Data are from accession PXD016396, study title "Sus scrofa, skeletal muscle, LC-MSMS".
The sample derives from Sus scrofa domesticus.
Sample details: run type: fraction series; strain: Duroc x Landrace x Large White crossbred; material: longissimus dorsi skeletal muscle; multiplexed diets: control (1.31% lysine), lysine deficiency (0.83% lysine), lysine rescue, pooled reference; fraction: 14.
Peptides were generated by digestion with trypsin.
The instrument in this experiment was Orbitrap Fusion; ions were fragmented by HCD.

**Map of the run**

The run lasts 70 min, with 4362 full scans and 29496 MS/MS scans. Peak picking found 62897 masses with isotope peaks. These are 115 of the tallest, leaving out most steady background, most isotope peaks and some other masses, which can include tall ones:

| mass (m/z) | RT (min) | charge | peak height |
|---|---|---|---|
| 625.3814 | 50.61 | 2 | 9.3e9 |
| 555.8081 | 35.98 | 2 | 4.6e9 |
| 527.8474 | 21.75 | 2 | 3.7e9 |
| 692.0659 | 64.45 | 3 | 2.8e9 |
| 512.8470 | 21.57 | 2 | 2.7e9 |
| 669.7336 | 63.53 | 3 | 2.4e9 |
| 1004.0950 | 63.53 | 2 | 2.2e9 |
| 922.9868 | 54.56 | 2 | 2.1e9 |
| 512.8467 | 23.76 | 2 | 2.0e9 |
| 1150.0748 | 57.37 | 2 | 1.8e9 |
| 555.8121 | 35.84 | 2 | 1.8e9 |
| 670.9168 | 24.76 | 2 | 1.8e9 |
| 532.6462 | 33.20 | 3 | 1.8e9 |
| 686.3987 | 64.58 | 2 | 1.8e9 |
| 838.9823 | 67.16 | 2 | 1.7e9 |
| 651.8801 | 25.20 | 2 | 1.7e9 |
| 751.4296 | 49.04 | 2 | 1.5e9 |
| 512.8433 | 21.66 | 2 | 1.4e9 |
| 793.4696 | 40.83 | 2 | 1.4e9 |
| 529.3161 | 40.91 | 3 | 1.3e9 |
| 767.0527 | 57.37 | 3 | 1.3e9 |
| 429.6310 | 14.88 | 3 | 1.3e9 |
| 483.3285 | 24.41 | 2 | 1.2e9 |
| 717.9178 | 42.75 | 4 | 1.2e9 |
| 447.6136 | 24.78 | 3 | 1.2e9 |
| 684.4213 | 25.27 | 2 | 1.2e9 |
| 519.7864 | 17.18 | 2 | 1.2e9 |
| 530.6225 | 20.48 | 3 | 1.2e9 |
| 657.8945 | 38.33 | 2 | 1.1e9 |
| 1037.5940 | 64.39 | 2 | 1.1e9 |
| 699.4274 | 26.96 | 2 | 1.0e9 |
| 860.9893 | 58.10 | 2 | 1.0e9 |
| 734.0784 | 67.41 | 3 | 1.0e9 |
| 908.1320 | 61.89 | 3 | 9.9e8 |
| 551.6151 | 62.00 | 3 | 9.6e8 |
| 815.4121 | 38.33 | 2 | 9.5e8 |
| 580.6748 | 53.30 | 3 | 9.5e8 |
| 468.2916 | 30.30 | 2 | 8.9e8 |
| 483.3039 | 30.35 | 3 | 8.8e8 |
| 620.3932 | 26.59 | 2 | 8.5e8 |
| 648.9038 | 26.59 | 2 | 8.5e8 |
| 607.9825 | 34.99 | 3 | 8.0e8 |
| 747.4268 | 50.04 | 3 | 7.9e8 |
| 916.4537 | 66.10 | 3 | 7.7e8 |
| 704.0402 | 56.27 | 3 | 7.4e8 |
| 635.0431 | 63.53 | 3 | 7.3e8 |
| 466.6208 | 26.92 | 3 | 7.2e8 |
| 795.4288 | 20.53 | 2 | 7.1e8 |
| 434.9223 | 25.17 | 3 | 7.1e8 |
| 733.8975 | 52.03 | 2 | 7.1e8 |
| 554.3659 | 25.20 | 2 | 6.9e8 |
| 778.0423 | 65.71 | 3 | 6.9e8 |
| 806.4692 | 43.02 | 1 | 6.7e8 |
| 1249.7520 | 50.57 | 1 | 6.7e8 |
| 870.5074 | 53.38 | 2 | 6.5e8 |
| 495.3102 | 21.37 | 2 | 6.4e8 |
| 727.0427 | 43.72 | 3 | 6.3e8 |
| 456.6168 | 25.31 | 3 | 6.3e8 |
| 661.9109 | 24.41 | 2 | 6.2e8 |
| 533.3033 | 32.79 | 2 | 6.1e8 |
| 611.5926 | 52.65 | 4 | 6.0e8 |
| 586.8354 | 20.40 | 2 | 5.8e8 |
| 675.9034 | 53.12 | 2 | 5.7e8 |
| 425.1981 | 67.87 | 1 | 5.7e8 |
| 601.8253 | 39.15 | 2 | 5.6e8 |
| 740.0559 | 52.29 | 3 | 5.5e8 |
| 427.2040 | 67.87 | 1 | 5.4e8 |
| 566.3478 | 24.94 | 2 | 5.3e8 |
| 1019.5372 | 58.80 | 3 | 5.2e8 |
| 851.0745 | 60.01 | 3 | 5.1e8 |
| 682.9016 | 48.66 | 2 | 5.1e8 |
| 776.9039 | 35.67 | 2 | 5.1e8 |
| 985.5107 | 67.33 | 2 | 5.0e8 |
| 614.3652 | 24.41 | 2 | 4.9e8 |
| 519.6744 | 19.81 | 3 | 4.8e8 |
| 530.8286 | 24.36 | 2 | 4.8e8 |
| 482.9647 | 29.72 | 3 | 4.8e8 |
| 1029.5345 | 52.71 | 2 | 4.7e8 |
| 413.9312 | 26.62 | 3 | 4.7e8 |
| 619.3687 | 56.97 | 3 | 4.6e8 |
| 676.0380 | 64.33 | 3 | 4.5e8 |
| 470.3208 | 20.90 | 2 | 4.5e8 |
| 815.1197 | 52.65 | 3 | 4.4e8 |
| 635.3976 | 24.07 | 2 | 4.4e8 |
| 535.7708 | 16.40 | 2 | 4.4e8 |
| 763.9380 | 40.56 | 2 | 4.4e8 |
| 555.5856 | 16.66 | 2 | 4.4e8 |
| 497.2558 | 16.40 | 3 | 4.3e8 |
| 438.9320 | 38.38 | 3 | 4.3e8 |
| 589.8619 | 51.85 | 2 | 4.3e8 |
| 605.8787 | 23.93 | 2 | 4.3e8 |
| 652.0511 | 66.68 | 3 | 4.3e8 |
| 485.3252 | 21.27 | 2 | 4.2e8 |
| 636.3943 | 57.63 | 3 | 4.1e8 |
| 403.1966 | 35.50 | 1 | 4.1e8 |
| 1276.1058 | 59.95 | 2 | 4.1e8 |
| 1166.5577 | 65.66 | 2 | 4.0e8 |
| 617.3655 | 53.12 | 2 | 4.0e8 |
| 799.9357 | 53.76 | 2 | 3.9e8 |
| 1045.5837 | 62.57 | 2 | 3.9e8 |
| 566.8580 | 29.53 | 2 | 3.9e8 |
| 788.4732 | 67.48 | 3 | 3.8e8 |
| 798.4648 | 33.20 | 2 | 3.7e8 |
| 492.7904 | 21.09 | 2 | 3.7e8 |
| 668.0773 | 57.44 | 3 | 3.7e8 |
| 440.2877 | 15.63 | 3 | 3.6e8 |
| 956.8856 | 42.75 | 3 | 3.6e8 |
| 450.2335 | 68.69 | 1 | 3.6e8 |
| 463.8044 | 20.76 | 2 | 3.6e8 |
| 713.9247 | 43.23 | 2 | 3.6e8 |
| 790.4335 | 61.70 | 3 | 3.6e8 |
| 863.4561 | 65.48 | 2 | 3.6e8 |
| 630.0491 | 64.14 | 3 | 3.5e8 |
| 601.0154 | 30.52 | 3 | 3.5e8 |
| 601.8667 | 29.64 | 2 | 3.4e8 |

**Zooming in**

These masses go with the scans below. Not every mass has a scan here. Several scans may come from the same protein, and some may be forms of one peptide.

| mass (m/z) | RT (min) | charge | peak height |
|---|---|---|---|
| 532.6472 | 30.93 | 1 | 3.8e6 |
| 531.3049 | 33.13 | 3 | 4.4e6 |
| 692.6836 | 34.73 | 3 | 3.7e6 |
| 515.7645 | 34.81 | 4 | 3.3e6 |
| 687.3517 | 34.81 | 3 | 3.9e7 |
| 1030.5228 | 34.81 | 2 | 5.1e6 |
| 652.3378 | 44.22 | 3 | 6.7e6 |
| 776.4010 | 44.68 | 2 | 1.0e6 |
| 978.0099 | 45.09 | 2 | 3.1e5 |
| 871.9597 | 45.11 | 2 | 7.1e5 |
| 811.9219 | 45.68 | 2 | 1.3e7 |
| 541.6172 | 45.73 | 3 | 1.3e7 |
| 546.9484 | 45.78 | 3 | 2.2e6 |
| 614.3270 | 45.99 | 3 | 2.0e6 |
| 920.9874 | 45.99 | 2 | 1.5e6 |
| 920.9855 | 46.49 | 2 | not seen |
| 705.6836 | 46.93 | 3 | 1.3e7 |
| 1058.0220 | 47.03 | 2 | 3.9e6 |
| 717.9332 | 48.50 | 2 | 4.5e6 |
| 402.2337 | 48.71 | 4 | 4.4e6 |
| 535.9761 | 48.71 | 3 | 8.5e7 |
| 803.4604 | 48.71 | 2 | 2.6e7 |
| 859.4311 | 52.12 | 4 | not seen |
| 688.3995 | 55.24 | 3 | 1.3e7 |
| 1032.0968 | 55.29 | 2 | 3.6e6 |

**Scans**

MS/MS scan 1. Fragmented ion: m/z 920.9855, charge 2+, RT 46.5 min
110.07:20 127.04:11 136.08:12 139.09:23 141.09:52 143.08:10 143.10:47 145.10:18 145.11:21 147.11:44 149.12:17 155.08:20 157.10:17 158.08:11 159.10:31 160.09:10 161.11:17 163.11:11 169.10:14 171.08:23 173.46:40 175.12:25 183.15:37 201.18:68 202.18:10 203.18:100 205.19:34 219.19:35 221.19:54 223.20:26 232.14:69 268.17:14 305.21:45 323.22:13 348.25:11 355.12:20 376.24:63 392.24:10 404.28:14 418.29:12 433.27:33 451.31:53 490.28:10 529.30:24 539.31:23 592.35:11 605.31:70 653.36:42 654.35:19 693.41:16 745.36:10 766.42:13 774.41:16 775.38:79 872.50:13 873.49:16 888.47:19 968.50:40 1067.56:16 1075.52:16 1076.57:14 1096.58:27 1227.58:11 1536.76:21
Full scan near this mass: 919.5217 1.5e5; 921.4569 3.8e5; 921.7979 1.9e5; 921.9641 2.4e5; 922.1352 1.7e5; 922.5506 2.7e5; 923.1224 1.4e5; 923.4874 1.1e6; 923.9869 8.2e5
Peaks accounted for:
451.31 → y1
774.41 → y3
873.49 → y4
1075.52 → y6
376.24 → b1
539.31 → b2
653.36 → b3
766.42 → b4
968.50 → b6
1067.56 → b7
1227.58 → b8
348.25 → a1
136.08 → Imm-Y
305.21 → whole tag
Call: [iTRAQ8plex]-AYNISDVC[Carbamidomethyl]YK[iTRAQ8plex]
Estimated probability: 0.99

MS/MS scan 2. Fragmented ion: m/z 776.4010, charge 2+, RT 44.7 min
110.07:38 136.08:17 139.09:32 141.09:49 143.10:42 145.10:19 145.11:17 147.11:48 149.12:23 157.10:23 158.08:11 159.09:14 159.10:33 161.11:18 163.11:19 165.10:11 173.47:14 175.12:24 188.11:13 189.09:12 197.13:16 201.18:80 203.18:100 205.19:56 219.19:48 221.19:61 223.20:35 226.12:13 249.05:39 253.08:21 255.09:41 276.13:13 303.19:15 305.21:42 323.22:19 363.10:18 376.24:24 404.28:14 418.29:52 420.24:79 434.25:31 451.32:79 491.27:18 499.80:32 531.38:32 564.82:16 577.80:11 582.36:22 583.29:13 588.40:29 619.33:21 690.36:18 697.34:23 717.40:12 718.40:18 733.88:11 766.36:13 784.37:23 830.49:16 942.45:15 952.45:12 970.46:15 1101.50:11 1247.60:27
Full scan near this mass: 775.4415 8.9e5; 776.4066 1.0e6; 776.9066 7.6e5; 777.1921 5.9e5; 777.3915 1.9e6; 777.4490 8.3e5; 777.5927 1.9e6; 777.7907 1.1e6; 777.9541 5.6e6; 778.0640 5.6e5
Peaks accounted for:
451.32 → y1
582.36 → y2
420.24 → b1
583.29 → b2
697.34 → b3
784.37 → b4
970.46 → b5
1101.50 → b6
766.36 → b4-H2O
952.45 → b5-H2O
942.45 → a5
136.08 → Imm-Y
159.09 → Imm-W
Call: [iTRAQ8plex]-DYNSWMK[iTRAQ8plex]
Estimated probability: 0.98

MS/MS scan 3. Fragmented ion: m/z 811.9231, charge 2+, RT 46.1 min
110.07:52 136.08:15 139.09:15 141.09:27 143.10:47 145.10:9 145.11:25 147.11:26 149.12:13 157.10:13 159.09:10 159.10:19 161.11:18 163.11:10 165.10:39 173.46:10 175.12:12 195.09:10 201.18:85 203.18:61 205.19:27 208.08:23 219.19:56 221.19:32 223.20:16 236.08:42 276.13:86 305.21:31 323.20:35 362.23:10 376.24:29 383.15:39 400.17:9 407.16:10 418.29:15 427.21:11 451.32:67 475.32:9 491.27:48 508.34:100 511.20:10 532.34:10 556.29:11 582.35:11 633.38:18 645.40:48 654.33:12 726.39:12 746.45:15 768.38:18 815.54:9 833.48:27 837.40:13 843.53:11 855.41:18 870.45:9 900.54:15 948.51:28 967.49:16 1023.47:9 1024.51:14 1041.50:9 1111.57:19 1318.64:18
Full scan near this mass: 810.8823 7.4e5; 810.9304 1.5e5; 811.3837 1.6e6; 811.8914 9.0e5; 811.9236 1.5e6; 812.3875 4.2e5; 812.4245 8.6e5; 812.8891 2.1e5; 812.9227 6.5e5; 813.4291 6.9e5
Against scan 2, the neutral mass is about 71.04 Da heavier. Recurring here: scan 2's y1 and y2. Moved by the same mass: scan 2's b1 to 491.27 (b2 here), b2 to 654.33 (b3 here), b3 to 768.38 (b4 here), b4 to 855.41 (b5 here), b5 to 1041.50 (b6 here).
Peaks accounted for:
451.32 → y1
582.35 → y2
376.24 → b1
491.27 → b2
654.33 → b3
768.38 → b4
855.41 → b5
1041.50 → b6
837.40 → b5-H2O
1023.47 → b6-H2O
136.08 → Imm-Y
159.09 → Imm-W
305.21 → whole tag
Call: [iTRAQ8plex]-ADYNSWMK[iTRAQ8plex]
Estimated probability: 0.99

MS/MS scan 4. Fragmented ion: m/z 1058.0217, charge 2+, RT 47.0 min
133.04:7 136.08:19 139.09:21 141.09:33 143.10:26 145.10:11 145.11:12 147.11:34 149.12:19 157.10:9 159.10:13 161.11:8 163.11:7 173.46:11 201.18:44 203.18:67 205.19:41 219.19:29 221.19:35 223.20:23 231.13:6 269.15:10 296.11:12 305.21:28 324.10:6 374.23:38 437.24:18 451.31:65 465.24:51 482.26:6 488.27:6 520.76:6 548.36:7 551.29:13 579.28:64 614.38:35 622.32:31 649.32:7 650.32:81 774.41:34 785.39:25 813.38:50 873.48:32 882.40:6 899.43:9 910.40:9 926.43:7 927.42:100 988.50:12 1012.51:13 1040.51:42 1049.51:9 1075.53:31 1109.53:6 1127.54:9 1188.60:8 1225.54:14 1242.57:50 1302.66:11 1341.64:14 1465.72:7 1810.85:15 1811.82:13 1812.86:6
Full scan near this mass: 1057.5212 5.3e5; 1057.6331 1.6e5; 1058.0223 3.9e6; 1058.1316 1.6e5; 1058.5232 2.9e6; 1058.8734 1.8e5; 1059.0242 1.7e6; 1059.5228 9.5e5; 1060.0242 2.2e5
Compared with scan 1, the neutral mass is about 274.07 Da heavier. Shared peaks include scan 1's y1, y3, y4 and y6. Moved by the same mass: that scan's b1 to 650.32 (b3 here), b2 to 813.38 (b4 here), b3 to 927.42 (b5 here), b4 to 1040.51 (b6 here), b6 to 1242.57 (b8 here).
Peaks accounted for:
451.31 → y1
614.38 → y2
774.41 → y3
873.48 → y4
988.50 → y5
1075.53 → y6
1188.60 → y7
1302.66 → y8
1465.72 → y9
465.24 → b1
579.28 → b2
650.32 → b3
813.38 → b4
927.42 → b5
1040.51 → b6
1127.54 → b7
1242.57 → b8
1341.64 → b9
910.40 → b5-NH3
1109.53 → b7-H2O
1225.54 → b8-NH3
437.24 → a1
551.29 → a2
622.32 → a3
785.39 → a4
899.43 → a5
1012.51 → a6
1049.51 → precursor-NH3²⁺
296.11 → internal C[Carbamidomethyl]Y-CO
324.10 → internal C[Carbamidomethyl]Y
133.04 → Imm-C(cam)
136.08 → Imm-Y
Call: [iTRAQ8plex]-C[Carbamidomethyl]NAYNISDVC[Carbamidomethyl]YK[iTRAQ8plex]
Estimated probability: 0.99

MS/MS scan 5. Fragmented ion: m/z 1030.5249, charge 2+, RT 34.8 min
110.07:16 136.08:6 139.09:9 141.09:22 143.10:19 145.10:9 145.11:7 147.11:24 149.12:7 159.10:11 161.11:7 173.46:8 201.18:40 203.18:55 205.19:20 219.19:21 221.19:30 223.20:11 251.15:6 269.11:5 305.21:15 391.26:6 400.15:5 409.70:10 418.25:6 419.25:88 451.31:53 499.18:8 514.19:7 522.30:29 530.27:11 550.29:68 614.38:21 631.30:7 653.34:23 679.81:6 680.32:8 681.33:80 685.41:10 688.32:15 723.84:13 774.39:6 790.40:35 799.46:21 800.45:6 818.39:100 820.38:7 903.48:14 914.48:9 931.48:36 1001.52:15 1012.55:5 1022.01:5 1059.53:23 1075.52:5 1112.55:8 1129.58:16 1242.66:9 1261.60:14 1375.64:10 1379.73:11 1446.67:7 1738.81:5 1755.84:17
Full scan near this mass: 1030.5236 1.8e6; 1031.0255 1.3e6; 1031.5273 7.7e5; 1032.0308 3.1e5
Peaks accounted for:
451.31 → y1
614.38 → y2
685.41 → y3
799.46 → y4
914.48 → y5
1001.52 → y6
1129.58 → y7
1242.66 → y8
1379.73 → y9
419.25 → b1
550.29 → b2
681.33 → b3
818.39 → b4
931.48 → b5
1059.53 → b6
530.27 → b6²⁺
1261.60 → b8
631.30 → b8²⁺
1375.64 → b9
688.32 → b9²⁺
1446.67 → b10
723.84 → b10²⁺
1112.55 → y7-NH3
679.81 → b9-NH3²⁺
391.26 → a1
522.30 → a2
653.34 → a3
790.40 → a4
903.48 → a5
1022.01 → precursor-NH3²⁺
251.15 → internal HI
269.11 → internal MH
110.07 → Imm-H
136.08 → Imm-Y
Call: [iTRAQ8plex]-NMMHIQSDNAYK[iTRAQ8plex]
Estimated probability: 0.99

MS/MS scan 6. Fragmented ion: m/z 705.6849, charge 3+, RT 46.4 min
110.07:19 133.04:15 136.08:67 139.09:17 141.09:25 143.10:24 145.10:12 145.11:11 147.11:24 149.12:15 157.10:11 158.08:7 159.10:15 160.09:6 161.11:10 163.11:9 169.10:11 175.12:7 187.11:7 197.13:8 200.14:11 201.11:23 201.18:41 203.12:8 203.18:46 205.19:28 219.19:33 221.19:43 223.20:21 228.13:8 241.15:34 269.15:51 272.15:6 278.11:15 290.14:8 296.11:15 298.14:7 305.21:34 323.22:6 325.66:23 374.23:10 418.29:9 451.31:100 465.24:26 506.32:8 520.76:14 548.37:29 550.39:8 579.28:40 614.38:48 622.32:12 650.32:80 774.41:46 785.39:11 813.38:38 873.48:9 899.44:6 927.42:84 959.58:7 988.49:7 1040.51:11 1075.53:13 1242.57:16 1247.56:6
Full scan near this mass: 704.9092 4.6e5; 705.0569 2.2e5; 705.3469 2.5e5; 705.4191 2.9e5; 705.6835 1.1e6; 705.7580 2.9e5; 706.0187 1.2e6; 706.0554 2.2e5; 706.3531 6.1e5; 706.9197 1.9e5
The same neutral mass as scan 4, in a different charge state. The peaks in common include that scan's b6, b8, y1, y2, y3, y4, y5 and y6.
Peaks accounted for:
451.31 → y1
614.38 → y2
774.41 → y3
873.48 → y4
988.49 → y5
1075.53 → y6
465.24 → b1
579.28 → b2
650.32 → b3
813.38 → b4
927.42 → b5
1040.51 → b6
1242.57 → b8
622.32 → a3
785.39 → a4
228.13 → internal NI
278.11 → internal YN
133.04 → Imm-C(cam)
136.08 → Imm-Y
Call: [iTRAQ8plex]-C[Carbamidomethyl]NAYNISDVC[Carbamidomethyl]YK[iTRAQ8plex]
Estimated probability: 0.99

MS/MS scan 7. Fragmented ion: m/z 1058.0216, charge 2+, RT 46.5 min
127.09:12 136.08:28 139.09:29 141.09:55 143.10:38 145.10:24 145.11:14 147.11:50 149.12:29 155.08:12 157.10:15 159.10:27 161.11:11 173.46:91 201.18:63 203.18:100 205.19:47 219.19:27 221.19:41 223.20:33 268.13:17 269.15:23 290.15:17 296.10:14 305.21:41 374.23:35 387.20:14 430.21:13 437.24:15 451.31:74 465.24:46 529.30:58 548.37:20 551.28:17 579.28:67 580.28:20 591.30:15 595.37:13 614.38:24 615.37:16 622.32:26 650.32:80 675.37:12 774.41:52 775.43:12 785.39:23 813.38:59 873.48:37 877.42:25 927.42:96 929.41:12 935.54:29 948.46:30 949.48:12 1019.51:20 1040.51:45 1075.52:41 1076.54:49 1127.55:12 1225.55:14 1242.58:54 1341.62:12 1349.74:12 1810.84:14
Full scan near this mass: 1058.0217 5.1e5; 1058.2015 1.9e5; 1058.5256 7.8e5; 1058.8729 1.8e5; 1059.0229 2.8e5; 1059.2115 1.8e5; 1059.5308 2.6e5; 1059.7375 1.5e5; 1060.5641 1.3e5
The same precursor as scan 4 and at about the same time. Recurring here: scan 4's b7, b8, b9, y1, y2, y3, y4 and y6.
Peaks accounted for:
451.31 → y1
614.38 → y2
774.41 → y3
873.48 → y4
1075.52 → y6
465.24 → b1
579.28 → b2
650.32 → b3
813.38 → b4
927.42 → b5
1040.51 → b6
1127.55 → b7
1242.58 → b8
1341.62 → b9
1225.55 → b8-NH3
437.24 → a1
551.28 → a2
622.32 → a3
785.39 → a4
136.08 → Imm-Y
Call: [iTRAQ8plex]-C[Carbamidomethyl]NAYNISDVC[Carbamidomethyl]YK[iTRAQ8plex]
Estimated probability: 0.99

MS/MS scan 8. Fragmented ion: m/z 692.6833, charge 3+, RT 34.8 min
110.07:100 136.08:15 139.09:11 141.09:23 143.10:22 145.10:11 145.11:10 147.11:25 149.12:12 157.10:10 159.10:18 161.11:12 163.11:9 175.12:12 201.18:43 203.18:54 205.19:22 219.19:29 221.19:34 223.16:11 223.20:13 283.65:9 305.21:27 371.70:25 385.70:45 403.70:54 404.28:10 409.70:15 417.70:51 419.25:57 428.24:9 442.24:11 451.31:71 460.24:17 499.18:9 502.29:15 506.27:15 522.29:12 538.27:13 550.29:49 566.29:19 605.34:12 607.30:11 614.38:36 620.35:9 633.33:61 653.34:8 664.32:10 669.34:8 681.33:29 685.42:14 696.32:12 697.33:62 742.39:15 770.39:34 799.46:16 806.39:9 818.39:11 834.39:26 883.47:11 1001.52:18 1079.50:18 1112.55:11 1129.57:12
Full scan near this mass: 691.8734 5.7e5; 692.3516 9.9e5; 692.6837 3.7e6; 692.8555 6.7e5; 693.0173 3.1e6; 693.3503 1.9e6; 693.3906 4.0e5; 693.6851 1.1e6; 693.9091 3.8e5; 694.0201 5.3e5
Against scan 5, the neutral mass is about 15.99 Da heavier. Recurring here: that scan's b1, y1, y2, y3, y4, y6 and y7. Shifted by that mass, divided by the ion's charge: scan 5's b2 to 566.29, b3 to 697.33, b4 to 834.39, b6²⁺ to 538.27, b9²⁺ to 696.32.
Peaks accounted for:
451.31 → y1
614.38 → y2
685.42 → y3
799.46 → y4
1001.52 → y6
1129.57 → y7
419.25 → b1
566.29 → b2
697.33 → b3
834.39 → b4
417.70 → b4²⁺
538.27 → b6²⁺
696.32 → b9²⁺
1112.55 → y7-NH3
502.29 → b2-CH4SO
633.33 → b3-CH4SO
770.39 → b4-CH4SO
883.47 → b5-CH4SO
669.34 → a3
806.39 → a4
110.07 → Imm-H
136.08 → Imm-Y
Call: [iTRAQ8plex]-NM[Oxidation]MHIQSDNAYK[iTRAQ8plex]
Estimated probability: 0.50
Next best: [iTRAQ8plex]-NMM[Oxidation]HIQSDNAYK[iTRAQ8plex] (0.50)

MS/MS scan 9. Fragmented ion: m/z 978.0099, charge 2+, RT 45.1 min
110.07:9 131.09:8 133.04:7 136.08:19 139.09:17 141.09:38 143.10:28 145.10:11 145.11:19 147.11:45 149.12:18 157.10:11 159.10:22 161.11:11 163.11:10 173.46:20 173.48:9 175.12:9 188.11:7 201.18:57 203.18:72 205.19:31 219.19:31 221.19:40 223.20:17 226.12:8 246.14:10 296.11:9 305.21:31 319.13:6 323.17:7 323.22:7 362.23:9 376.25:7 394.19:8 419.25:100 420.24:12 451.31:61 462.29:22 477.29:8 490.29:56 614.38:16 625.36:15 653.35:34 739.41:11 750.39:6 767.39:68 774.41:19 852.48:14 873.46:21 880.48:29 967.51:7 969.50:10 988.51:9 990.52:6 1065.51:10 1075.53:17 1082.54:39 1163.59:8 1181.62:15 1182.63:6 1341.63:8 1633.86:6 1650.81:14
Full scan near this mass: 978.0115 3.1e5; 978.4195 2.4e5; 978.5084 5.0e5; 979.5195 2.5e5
Compared with scan 1, this peptide measures about 114.05 Da heavier. The peaks in common include scan 1's y1, y3 and y6. Shifted by that mass: scan 1's b1 to 490.29 (b2 here), b2 to 653.35 (b3 here), b3 to 767.39 (b4 here), b4 to 880.48 (b5 here), b6 to 1082.54 (b7 here).
Peaks accounted for:
451.31 → y1
614.38 → y2
774.41 → y3
873.46 → y4
988.51 → y5
1075.53 → y6
419.25 → b1
490.29 → b2
653.35 → b3
767.39 → b4
880.48 → b5
967.51 → b6
1082.54 → b7
1181.62 → b8
1341.63 → b9
1065.51 → b7-NH3
1163.59 → b8-H2O
462.29 → a2
625.36 → a3
852.48 → a5
969.50 → precursor-NH3²⁺
133.04 → Imm-C(cam)
136.08 → Imm-Y
Call: [iTRAQ8plex]-NAYNISDVC[Carbamidomethyl]YK[iTRAQ8plex]
Estimated probability: 0.99

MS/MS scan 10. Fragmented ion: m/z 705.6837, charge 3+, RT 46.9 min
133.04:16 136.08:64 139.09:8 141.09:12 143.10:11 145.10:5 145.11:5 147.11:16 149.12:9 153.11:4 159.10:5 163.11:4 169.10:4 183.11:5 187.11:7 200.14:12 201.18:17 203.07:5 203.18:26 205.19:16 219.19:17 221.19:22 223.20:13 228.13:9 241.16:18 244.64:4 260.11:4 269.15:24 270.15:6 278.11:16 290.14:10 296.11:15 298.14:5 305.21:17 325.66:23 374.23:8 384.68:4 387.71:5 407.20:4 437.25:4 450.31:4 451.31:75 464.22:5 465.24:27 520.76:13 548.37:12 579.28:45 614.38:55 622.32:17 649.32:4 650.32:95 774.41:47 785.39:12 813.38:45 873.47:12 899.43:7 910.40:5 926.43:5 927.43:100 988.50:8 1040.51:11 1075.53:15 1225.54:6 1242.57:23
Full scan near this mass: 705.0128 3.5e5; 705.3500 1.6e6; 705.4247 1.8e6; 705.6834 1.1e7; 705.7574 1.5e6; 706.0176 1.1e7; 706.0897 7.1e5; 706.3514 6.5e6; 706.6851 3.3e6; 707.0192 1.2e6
Same neutral mass as scan 4, at another charge and at about the same time. Shared peaks include scan 4's b6, b8, y1, y2, y3, y4, y5 and y6.
Peaks accounted for:
451.31 → y1
614.38 → y2
774.41 → y3
387.71 → y3²⁺
873.47 → y4
437.25 → y4²⁺
988.50 → y5
1075.53 → y6
465.24 → b1
579.28 → b2
650.32 → b3
813.38 → b4
927.43 → b5
1040.51 → b6
1242.57 → b8
910.40 → b5-NH3
1225.54 → b8-NH3
622.32 → a3
785.39 → a4
899.43 → a5
200.14 → internal NI-CO
203.07 → internal SD
228.13 → internal NI
260.11 → internal VC[Carbamidomethyl]
278.11 → internal YN
133.04 → Imm-C(cam)
136.08 → Imm-Y
Call: [iTRAQ8plex]-C[Carbamidomethyl]NAYNISDVC[Carbamidomethyl]YK[iTRAQ8plex]
Estimated probability: 0.99

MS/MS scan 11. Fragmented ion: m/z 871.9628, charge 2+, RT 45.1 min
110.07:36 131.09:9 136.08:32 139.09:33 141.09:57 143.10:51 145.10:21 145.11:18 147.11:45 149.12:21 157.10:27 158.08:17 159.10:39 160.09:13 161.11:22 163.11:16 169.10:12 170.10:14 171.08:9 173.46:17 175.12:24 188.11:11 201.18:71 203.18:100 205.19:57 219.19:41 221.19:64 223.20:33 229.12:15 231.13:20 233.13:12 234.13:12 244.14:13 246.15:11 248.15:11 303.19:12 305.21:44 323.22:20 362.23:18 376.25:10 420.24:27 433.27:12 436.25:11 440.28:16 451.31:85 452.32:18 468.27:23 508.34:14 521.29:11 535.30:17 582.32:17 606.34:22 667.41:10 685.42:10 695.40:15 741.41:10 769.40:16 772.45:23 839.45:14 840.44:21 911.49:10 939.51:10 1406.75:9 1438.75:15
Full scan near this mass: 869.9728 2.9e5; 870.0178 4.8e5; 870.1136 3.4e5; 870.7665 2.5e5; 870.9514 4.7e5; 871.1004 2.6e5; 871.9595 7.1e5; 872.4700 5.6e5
Peaks accounted for:
451.31 → y1
468.27 → b1
582.32 → b2
695.40 → b3
911.49 → b5
440.28 → a1
667.41 → a3
136.08 → Imm-Y
Call: [iTRAQ8plex]-YNISESMYK[iTRAQ8plex]
Estimated probability: 0.45

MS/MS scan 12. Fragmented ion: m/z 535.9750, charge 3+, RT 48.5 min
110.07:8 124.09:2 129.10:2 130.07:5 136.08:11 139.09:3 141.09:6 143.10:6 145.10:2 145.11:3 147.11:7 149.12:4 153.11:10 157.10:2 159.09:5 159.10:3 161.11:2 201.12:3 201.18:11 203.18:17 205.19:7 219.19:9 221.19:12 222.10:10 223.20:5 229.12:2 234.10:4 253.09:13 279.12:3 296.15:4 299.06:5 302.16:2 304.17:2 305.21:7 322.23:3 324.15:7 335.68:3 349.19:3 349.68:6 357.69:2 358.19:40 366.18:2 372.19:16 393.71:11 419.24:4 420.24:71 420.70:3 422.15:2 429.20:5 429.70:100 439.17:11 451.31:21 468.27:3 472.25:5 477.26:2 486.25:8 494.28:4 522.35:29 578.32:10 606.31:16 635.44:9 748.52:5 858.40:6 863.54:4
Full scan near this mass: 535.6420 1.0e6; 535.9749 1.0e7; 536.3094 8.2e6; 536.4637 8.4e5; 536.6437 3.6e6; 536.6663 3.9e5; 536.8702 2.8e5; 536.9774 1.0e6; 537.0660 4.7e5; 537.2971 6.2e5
Peaks accounted for:
451.31 → y1
522.35 → y2
635.44 → y3
748.52 → y4
863.54 → y5
420.24 → b1
606.31 → b2
372.19 → b3²⁺
858.40 → b4
429.70 → b4²⁺
486.25 → b5²⁺
420.70 → b4-H2O²⁺
578.32 → a2
229.12 → internal DL
253.09 → internal HD
296.15 → internal WH-CO
324.15 → internal WH
366.18 → internal HDL
439.17 → internal WHD
110.07 → Imm-H
159.09 → Imm-W
Call: [iTRAQ8plex]-DWHDLIAK[iTRAQ8plex]
Estimated probability: 0.99

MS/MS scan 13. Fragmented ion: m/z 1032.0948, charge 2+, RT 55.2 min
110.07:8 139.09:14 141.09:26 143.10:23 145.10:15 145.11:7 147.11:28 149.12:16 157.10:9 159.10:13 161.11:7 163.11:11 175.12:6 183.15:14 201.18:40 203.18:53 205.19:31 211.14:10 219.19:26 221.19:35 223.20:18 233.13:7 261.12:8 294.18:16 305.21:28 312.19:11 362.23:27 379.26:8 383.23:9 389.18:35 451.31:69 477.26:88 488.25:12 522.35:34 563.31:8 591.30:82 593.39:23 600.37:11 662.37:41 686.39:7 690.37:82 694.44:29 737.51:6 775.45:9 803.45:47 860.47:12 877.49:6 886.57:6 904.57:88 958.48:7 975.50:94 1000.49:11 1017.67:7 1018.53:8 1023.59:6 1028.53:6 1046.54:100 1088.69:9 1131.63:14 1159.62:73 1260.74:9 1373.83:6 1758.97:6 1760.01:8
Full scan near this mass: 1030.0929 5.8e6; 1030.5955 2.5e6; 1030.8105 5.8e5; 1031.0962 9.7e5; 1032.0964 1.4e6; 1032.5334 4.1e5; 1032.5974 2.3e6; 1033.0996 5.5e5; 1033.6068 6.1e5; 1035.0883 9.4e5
Peaks accounted for:
451.31 → y1
522.35 → y2
593.39 → y3
694.44 → y4
904.57 → y6
1088.69 → y8
1260.74 → y10
1373.83 → y11
362.23 → b1
477.26 → b2
591.30 → b3
690.37 → b4
803.45 → b5
860.47 → b6
975.50 → b7
1046.54 → b8
1159.62 → b9
886.57 → y6-H2O
958.48 → b7-NH3
1028.53 → b8-H2O
563.31 → a3
662.37 → a4
775.45 → a5
1131.63 → a9
1023.59 → precursor-NH3²⁺
183.15 → internal IP-CO
211.14 → internal IP
294.18 → internal PIT-H2O
312.19 → internal PIT
Call: [iTRAQ8plex]-GN[Deamidated]NVLGDAIPITAAK[iTRAQ8plex]
Estimated probability: 0.98

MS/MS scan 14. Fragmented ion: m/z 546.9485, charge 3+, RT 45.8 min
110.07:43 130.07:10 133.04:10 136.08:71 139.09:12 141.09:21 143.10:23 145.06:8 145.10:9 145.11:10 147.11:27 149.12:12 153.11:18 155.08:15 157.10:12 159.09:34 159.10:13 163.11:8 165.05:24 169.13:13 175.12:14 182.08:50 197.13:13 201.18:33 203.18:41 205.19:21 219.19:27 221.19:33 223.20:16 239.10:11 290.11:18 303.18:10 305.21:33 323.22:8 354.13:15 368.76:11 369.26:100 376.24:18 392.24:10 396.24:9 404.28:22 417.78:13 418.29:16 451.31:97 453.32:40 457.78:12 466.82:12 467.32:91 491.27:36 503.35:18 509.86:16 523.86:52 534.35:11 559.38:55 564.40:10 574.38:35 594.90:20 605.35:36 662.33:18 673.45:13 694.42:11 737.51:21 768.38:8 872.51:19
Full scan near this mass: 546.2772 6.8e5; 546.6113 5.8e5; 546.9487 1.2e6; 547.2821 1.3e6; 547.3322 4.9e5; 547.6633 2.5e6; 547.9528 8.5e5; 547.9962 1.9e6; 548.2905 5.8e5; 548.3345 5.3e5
Compared with scan 3, the neutral mass is about 15.99 Da heavier. Recurring here: that scan's b1, b2, b4 and y1.
Peaks accounted for:
451.31 → y1
376.24 → b1
491.27 → b2
768.38 → b4
534.35 → y2-CH4SO
136.08 → Imm-Y
159.09 → Imm-W
Call: [iTRAQ8plex]-ADYNSWM[Oxidation]K[iTRAQ8plex]
Estimated probability: 0.90

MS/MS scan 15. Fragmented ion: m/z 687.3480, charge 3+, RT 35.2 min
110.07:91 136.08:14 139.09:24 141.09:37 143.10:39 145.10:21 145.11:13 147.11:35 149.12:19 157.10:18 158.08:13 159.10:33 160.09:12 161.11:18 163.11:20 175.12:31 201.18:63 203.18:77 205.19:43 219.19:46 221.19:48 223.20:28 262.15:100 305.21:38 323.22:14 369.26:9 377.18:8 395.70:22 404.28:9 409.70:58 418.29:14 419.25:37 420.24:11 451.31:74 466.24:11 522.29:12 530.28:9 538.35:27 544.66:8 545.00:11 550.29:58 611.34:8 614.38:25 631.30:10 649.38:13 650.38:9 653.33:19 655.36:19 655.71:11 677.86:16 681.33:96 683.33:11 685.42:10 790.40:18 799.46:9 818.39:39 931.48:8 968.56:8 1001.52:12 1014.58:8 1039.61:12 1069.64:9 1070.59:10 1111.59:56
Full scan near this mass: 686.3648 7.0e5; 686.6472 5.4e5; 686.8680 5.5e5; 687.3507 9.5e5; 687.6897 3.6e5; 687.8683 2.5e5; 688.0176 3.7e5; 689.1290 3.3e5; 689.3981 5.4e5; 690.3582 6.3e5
Same neutral mass as scan 5, in a different charge state and at about the same time. Recurring here: that scan's b5, b6²⁺, b8²⁺, y1, y2, y3, y4 and y6.
Peaks accounted for:
451.31 → y1
614.38 → y2
685.42 → y3
799.46 → y4
1001.52 → y6
419.25 → b1
550.29 → b2
681.33 → b3
818.39 → b4
409.70 → b4²⁺
931.48 → b5
466.24 → b5²⁺
530.28 → b6²⁺
631.30 → b8²⁺
522.29 → a2
653.33 → a3
790.40 → a4
110.07 → Imm-H
136.08 → Imm-Y
Call: [iTRAQ8plex]-NMMHIQSDNAYK[iTRAQ8plex]
Estimated probability: 0.99

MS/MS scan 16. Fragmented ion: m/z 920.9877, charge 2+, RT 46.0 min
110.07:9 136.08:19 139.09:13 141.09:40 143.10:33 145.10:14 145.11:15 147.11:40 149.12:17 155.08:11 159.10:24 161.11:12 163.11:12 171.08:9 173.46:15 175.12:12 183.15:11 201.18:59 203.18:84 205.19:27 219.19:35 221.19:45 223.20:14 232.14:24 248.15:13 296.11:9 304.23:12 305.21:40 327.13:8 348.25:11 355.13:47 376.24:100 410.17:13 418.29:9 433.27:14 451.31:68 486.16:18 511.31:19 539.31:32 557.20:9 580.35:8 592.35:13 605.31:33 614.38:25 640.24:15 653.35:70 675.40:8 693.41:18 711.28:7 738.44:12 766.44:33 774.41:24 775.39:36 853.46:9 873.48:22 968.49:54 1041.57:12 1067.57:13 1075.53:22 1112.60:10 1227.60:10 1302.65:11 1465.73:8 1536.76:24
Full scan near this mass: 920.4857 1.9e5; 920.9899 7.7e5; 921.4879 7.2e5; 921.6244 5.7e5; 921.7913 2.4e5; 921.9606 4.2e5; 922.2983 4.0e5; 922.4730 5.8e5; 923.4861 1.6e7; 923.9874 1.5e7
The same precursor as scan 1 and at about the same time. Shared peaks include that scan's b4, b6, b7, b8, y1, y3, y4 and y6.
Peaks accounted for:
451.31 → y1
614.38 → y2
774.41 → y3
873.48 → y4
1075.53 → y6
1302.65 → y8
1465.73 → y9
376.24 → b1
539.31 → b2
653.35 → b3
766.44 → b4
853.46 → b5
968.49 → b6
1067.57 → b7
1227.60 → b8
348.25 → a1
511.31 → a2
738.44 → a4
136.08 → Imm-Y
Call: [iTRAQ8plex]-AYNISDVC[Carbamidomethyl]YK[iTRAQ8plex]
Estimated probability: 0.99

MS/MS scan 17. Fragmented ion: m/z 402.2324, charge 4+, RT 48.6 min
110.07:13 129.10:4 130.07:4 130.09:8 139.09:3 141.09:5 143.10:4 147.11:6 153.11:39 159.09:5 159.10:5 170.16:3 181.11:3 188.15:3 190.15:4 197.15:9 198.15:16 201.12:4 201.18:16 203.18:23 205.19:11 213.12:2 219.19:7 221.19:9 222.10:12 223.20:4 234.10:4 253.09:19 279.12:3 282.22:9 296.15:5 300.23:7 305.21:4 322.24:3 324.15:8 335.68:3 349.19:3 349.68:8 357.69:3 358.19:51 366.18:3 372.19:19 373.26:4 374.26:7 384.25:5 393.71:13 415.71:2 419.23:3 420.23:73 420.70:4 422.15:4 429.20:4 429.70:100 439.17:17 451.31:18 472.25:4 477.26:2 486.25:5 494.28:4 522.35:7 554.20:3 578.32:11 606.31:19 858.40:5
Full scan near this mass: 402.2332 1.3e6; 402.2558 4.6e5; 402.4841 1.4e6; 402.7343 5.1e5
The same neutral mass as scan 12, at another charge and at about the same time. Shared peaks include scan 12's b1, b2, b3²⁺, b4, b4²⁺, b5²⁺, y1 and y2.
Peaks accounted for:
451.31 → y1
522.35 → y2
420.23 → b1
606.31 → b2
372.19 → b3²⁺
858.40 → b4
429.70 → b4²⁺
486.25 → b5²⁺
420.70 → b4-H2O²⁺
253.09 → internal HD
296.15 → internal WH-CO
324.15 → internal WH
366.18 → internal HDL
439.17 → internal WHD
110.07 → Imm-H
159.09 → Imm-W
Call: [iTRAQ8plex]-DWHDLIAK[iTRAQ8plex]
Estimated probability: 0.99

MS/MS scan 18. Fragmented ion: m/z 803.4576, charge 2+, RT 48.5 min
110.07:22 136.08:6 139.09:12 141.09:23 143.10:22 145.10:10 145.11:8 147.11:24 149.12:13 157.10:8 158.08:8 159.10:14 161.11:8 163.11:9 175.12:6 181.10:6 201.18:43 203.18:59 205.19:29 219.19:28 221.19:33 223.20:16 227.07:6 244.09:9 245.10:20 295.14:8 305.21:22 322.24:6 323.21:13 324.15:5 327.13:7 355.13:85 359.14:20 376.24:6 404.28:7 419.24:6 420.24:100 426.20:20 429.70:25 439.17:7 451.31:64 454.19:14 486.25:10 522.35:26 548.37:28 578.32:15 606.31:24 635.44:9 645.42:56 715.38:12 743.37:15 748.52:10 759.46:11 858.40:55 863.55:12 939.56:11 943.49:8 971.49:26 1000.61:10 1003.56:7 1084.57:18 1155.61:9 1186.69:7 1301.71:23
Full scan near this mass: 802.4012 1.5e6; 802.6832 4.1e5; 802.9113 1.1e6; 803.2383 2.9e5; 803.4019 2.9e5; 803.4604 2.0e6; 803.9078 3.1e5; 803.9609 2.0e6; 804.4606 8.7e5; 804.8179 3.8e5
The same neutral mass as scan 17, in a different charge state and at about the same time. Shared peaks include that scan's b1, b2, b4, b4²⁺, b5²⁺, y1 and y2.
Peaks accounted for:
451.31 → y1
522.35 → y2
635.44 → y3
748.52 → y4
863.55 → y5
1000.61 → y6
1186.69 → y7
420.24 → b1
606.31 → b2
743.37 → b3
858.40 → b4
429.70 → b4²⁺
971.49 → b5
486.25 → b5²⁺
1084.57 → b6
1155.61 → b7
578.32 → a2
715.38 → a3
943.49 → a5
439.17 → internal WHD
110.07 → Imm-H
Call: [iTRAQ8plex]-DWHDLIAK[iTRAQ8plex]
Estimated probability: 0.99

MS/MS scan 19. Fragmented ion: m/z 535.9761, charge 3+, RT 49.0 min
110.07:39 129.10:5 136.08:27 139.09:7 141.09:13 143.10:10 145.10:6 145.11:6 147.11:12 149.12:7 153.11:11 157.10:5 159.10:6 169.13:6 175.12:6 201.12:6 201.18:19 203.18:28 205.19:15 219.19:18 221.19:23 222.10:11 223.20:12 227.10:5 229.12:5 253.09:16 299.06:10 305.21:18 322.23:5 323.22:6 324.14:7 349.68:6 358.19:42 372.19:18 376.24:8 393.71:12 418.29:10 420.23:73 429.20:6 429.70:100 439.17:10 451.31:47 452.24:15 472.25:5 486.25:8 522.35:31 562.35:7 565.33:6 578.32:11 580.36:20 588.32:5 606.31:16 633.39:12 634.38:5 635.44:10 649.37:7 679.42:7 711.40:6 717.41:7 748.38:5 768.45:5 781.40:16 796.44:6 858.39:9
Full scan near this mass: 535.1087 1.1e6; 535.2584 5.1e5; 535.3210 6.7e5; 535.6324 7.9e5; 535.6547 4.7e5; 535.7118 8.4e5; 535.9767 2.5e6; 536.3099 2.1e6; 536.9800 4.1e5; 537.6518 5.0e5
Same precursor as scan 12. The peaks in common include that scan's b2, b3²⁺, b4, b4²⁺, b5²⁺, y1, y2 and y3.
Peaks accounted for:
451.31 → y1
522.35 → y2
635.44 → y3
420.23 → b1
606.31 → b2
372.19 → b3²⁺
858.39 → b4
429.70 → b4²⁺
486.25 → b5²⁺
578.32 → a2
439.17 → internal WHD
110.07 → Imm-H
Call: [iTRAQ8plex]-DWHDLIAK[iTRAQ8plex]
Estimated probability: 0.99

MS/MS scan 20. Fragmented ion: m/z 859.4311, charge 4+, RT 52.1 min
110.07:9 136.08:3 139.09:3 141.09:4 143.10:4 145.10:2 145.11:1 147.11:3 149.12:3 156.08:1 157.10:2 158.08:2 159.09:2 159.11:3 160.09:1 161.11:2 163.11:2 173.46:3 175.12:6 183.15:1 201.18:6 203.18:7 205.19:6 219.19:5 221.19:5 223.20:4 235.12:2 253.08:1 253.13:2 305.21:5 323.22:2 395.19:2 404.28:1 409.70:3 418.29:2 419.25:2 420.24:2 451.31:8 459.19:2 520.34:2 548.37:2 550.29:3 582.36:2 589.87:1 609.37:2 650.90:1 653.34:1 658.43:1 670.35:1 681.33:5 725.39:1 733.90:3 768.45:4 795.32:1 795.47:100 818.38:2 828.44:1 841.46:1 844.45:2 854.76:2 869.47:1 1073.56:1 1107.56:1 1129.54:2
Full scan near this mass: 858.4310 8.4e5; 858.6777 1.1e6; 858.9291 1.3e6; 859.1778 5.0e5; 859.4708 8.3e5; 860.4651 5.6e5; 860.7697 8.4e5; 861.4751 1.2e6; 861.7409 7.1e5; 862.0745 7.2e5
Peaks accounted for:
451.31 → y1
582.36 → y2
768.45 → y3
869.47 → y4
419.25 → b1
550.29 → b2
681.33 → b3
818.38 → b4
409.70 → b4²⁺
1129.54 → b7-NH3
653.34 → a3
110.07 → Imm-H
136.08 → Imm-Y
159.09 → Imm-W
305.21 → whole tag
Call: [iTRAQ8plex]-NMMHIQSDNAYK[iTRAQ8plex]EDYNTWMK[iTRAQ8plex] picked at isotope +3
Estimated probability: 0.75

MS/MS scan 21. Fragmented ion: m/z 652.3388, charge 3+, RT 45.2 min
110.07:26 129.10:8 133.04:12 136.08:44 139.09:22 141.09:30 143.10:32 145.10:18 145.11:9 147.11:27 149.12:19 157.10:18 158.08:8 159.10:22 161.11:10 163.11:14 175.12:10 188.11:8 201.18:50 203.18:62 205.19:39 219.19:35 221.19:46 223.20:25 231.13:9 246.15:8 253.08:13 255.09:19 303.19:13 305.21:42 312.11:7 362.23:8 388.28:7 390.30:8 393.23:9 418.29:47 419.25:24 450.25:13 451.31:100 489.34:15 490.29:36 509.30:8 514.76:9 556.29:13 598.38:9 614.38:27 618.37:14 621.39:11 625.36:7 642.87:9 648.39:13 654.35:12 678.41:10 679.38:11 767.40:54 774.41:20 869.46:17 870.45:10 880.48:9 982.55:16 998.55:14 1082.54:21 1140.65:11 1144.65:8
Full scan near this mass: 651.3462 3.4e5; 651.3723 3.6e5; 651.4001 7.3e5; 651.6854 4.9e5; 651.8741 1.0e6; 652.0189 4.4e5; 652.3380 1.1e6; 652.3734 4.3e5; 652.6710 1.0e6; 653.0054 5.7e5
The same neutral mass as scan 9, in a different charge state and at about the same time. The peaks in common include scan 9's b2, b4, b5, b7, y1, y2 and y3.
Peaks accounted for:
451.31 → y1
614.38 → y2
774.41 → y3
490.29 → b2
767.40 → b4
880.48 → b5
1082.54 → b7
625.36 → a3
133.04 → Imm-C(cam)
136.08 → Imm-Y
Call: [iTRAQ8plex]-NAYNISDVC[Carbamidomethyl]YK[iTRAQ8plex]
Estimated probability: 0.99

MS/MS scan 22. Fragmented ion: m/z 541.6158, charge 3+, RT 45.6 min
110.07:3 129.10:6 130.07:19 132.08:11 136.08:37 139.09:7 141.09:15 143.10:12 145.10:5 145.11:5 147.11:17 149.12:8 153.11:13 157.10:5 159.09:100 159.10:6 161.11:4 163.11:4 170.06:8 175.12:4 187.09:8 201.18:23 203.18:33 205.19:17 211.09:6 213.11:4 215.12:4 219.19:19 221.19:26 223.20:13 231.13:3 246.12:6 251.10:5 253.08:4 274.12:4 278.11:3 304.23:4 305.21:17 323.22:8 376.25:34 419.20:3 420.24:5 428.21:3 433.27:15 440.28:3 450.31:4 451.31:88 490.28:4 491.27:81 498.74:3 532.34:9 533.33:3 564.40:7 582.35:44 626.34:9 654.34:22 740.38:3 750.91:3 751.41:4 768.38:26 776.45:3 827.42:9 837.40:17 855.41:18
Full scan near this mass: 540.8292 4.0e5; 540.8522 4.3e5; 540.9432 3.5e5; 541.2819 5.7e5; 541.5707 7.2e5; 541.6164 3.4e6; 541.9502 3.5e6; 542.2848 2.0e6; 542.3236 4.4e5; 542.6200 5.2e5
Same neutral mass as scan 3, in a different charge state. Shared peaks include that scan's b1, b2, b3, b4, b5, y1 and y2.
Peaks accounted for:
451.31 → y1
582.35 → y2
376.25 → b1
491.27 → b2
654.34 → b3
768.38 → b4
855.41 → b5
751.41 → y3-NH3
837.40 → b5-H2O
626.34 → a3
740.38 → a4
827.42 → a5
278.11 → internal YN
136.08 → Imm-Y
159.09 → Imm-W
305.21 → whole tag
Call: [iTRAQ8plex]-ADYNSWMK[iTRAQ8plex]
Estimated probability: 0.99

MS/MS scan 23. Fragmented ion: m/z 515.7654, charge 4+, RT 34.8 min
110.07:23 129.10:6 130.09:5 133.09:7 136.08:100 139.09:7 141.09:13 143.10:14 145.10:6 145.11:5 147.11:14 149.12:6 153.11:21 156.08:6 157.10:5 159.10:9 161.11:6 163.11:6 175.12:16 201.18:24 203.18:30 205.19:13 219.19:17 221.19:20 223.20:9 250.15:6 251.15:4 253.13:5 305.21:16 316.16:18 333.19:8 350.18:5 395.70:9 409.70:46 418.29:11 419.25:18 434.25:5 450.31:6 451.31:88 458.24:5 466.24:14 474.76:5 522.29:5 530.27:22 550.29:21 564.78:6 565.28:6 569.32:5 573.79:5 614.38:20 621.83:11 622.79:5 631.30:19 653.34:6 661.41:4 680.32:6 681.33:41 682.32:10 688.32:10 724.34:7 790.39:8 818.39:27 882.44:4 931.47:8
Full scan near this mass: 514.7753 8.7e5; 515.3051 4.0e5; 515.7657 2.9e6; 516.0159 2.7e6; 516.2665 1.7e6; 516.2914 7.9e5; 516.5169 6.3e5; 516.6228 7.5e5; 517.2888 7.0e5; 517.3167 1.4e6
The same neutral mass as scan 5, in a different charge state and at about the same time. The peaks in common include that scan's b3, b4, b5, b6²⁺, b8²⁺, b9²⁺, y1 and y2.
Peaks accounted for:
451.31 → y1
614.38 → y2
565.28 → y7²⁺
621.83 → y8²⁺
419.25 → b1
550.29 → b2
681.33 → b3
818.39 → b4
409.70 → b4²⁺
931.47 → b5
466.24 → b5²⁺
530.27 → b6²⁺
573.79 → b7²⁺
631.30 → b8²⁺
688.32 → b9²⁺
564.78 → b7-H2O²⁺
622.79 → b8-NH3²⁺
522.29 → a2
653.34 → a3
790.39 → a4
251.15 → internal HI
110.07 → Imm-H
136.08 → Imm-Y
Call: [iTRAQ8plex]-NMMHIQSDNAYK[iTRAQ8plex]
Estimated probability: 0.99

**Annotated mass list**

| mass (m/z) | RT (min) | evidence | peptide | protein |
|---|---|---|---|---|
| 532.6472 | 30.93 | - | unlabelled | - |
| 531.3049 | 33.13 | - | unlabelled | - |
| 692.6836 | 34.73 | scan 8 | [iTRAQ8plex]-NM[Oxidation]MHIQSDNAYK[iTRAQ8plex] (site uncertain) | SH3 domain-containing protein (A0A8D1MNM1) |
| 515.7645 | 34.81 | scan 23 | [iTRAQ8plex]-NMMHIQSDNAYK[iTRAQ8plex] | SH3 domain-containing protein (A0A8D1MNM1) |
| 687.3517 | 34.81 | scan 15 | [iTRAQ8plex]-NMMHIQSDNAYK[iTRAQ8plex] | SH3 domain-containing protein (A0A8D1MNM1) |
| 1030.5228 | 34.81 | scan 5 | [iTRAQ8plex]-NMMHIQSDNAYK[iTRAQ8plex] | SH3 domain-containing protein (A0A8D1MNM1) |
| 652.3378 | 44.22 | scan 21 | [iTRAQ8plex]-NAYNISDVC[Carbamidomethyl]YK[iTRAQ8plex] | SH3 domain-containing protein (A0A8D1MNM1) |
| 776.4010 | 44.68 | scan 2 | [iTRAQ8plex]-DYNSWMK[iTRAQ8plex] | SH3 domain-containing protein (A0A8D1MNM1) |
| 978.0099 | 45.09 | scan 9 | [iTRAQ8plex]-NAYNISDVC[Carbamidomethyl]YK[iTRAQ8plex] | SH3 domain-containing protein (A0A8D1MNM1) |
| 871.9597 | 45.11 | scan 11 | [iTRAQ8plex]-YNISESMYK[iTRAQ8plex] (only a guess) | SH3 domain-containing protein (A0A8D1MNM1), if the peptide is right |
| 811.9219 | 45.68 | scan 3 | [iTRAQ8plex]-ADYNSWMK[iTRAQ8plex] | SH3 domain-containing protein (A0A8D1MNM1) |
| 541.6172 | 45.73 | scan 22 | [iTRAQ8plex]-ADYNSWMK[iTRAQ8plex] | SH3 domain-containing protein (A0A8D1MNM1) |
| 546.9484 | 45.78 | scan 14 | [iTRAQ8plex]-ADYNSWM[Oxidation]K[iTRAQ8plex] | SH3 domain-containing protein (A0A8D1MNM1) |
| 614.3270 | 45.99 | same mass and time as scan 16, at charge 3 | [iTRAQ8plex]-AYNISDVC[Carbamidomethyl]YK[iTRAQ8plex] | SH3 domain-containing protein (A0A8D1MNM1) |
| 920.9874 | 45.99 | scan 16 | [iTRAQ8plex]-AYNISDVC[Carbamidomethyl]YK[iTRAQ8plex] | SH3 domain-containing protein (A0A8D1MNM1) |
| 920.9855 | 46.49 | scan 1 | [iTRAQ8plex]-AYNISDVC[Carbamidomethyl]YK[iTRAQ8plex] | SH3 domain-containing protein (A0A8D1MNM1) |
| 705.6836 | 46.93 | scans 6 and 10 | [iTRAQ8plex]-C[Carbamidomethyl]NAYNISDVC[Carbamidomethyl]YK[iTRAQ8plex] | SH3 domain-containing protein (A0A8D1MNM1) |
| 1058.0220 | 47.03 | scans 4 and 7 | [iTRAQ8plex]-C[Carbamidomethyl]NAYNISDVC[Carbamidomethyl]YK[iTRAQ8plex] | SH3 domain-containing protein (A0A8D1MNM1) |
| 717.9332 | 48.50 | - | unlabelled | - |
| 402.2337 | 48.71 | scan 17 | [iTRAQ8plex]-DWHDLIAK[iTRAQ8plex] | SH3 domain-containing protein (A0A8D1MNM1) |
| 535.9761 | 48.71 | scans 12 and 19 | [iTRAQ8plex]-DWHDLIAK[iTRAQ8plex] | SH3 domain-containing protein (A0A8D1MNM1) |
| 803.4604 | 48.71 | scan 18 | [iTRAQ8plex]-DWHDLIAK[iTRAQ8plex] | SH3 domain-containing protein (A0A8D1MNM1) |
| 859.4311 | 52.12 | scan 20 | [iTRAQ8plex]-NMMHIQSDNAYK[iTRAQ8plex]EDYNTWMK[iTRAQ8plex] picked at isotope +3 (uncertain) | SH3 domain-containing protein (A0A8D1MNM1), if the peptide is right |
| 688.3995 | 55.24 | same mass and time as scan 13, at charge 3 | [iTRAQ8plex]-GN[Deamidated]NVLGDAIPITAAK[iTRAQ8plex] | SH3 domain-containing protein (A0A8D1MNM1) |
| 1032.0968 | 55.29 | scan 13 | [iTRAQ8plex]-GN[Deamidated]NVLGDAIPITAAK[iTRAQ8plex] | SH3 domain-containing protein (A0A8D1MNM1) |

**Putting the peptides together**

- Scans 1, 2, 3, 4, 5, 6, 7, 8, 9, 10, 12, 13, 14, 15, 16, 17, 18, 19, 21, 22 and 23: 8 peptides of SH3 domain-containing protein (A0A8D1MNM1). These scans cover residues 945-952, 1177-1188, 1281-1292 and 1294-1316 of its 6666 residues. Scans 11 and 20 may belong here too.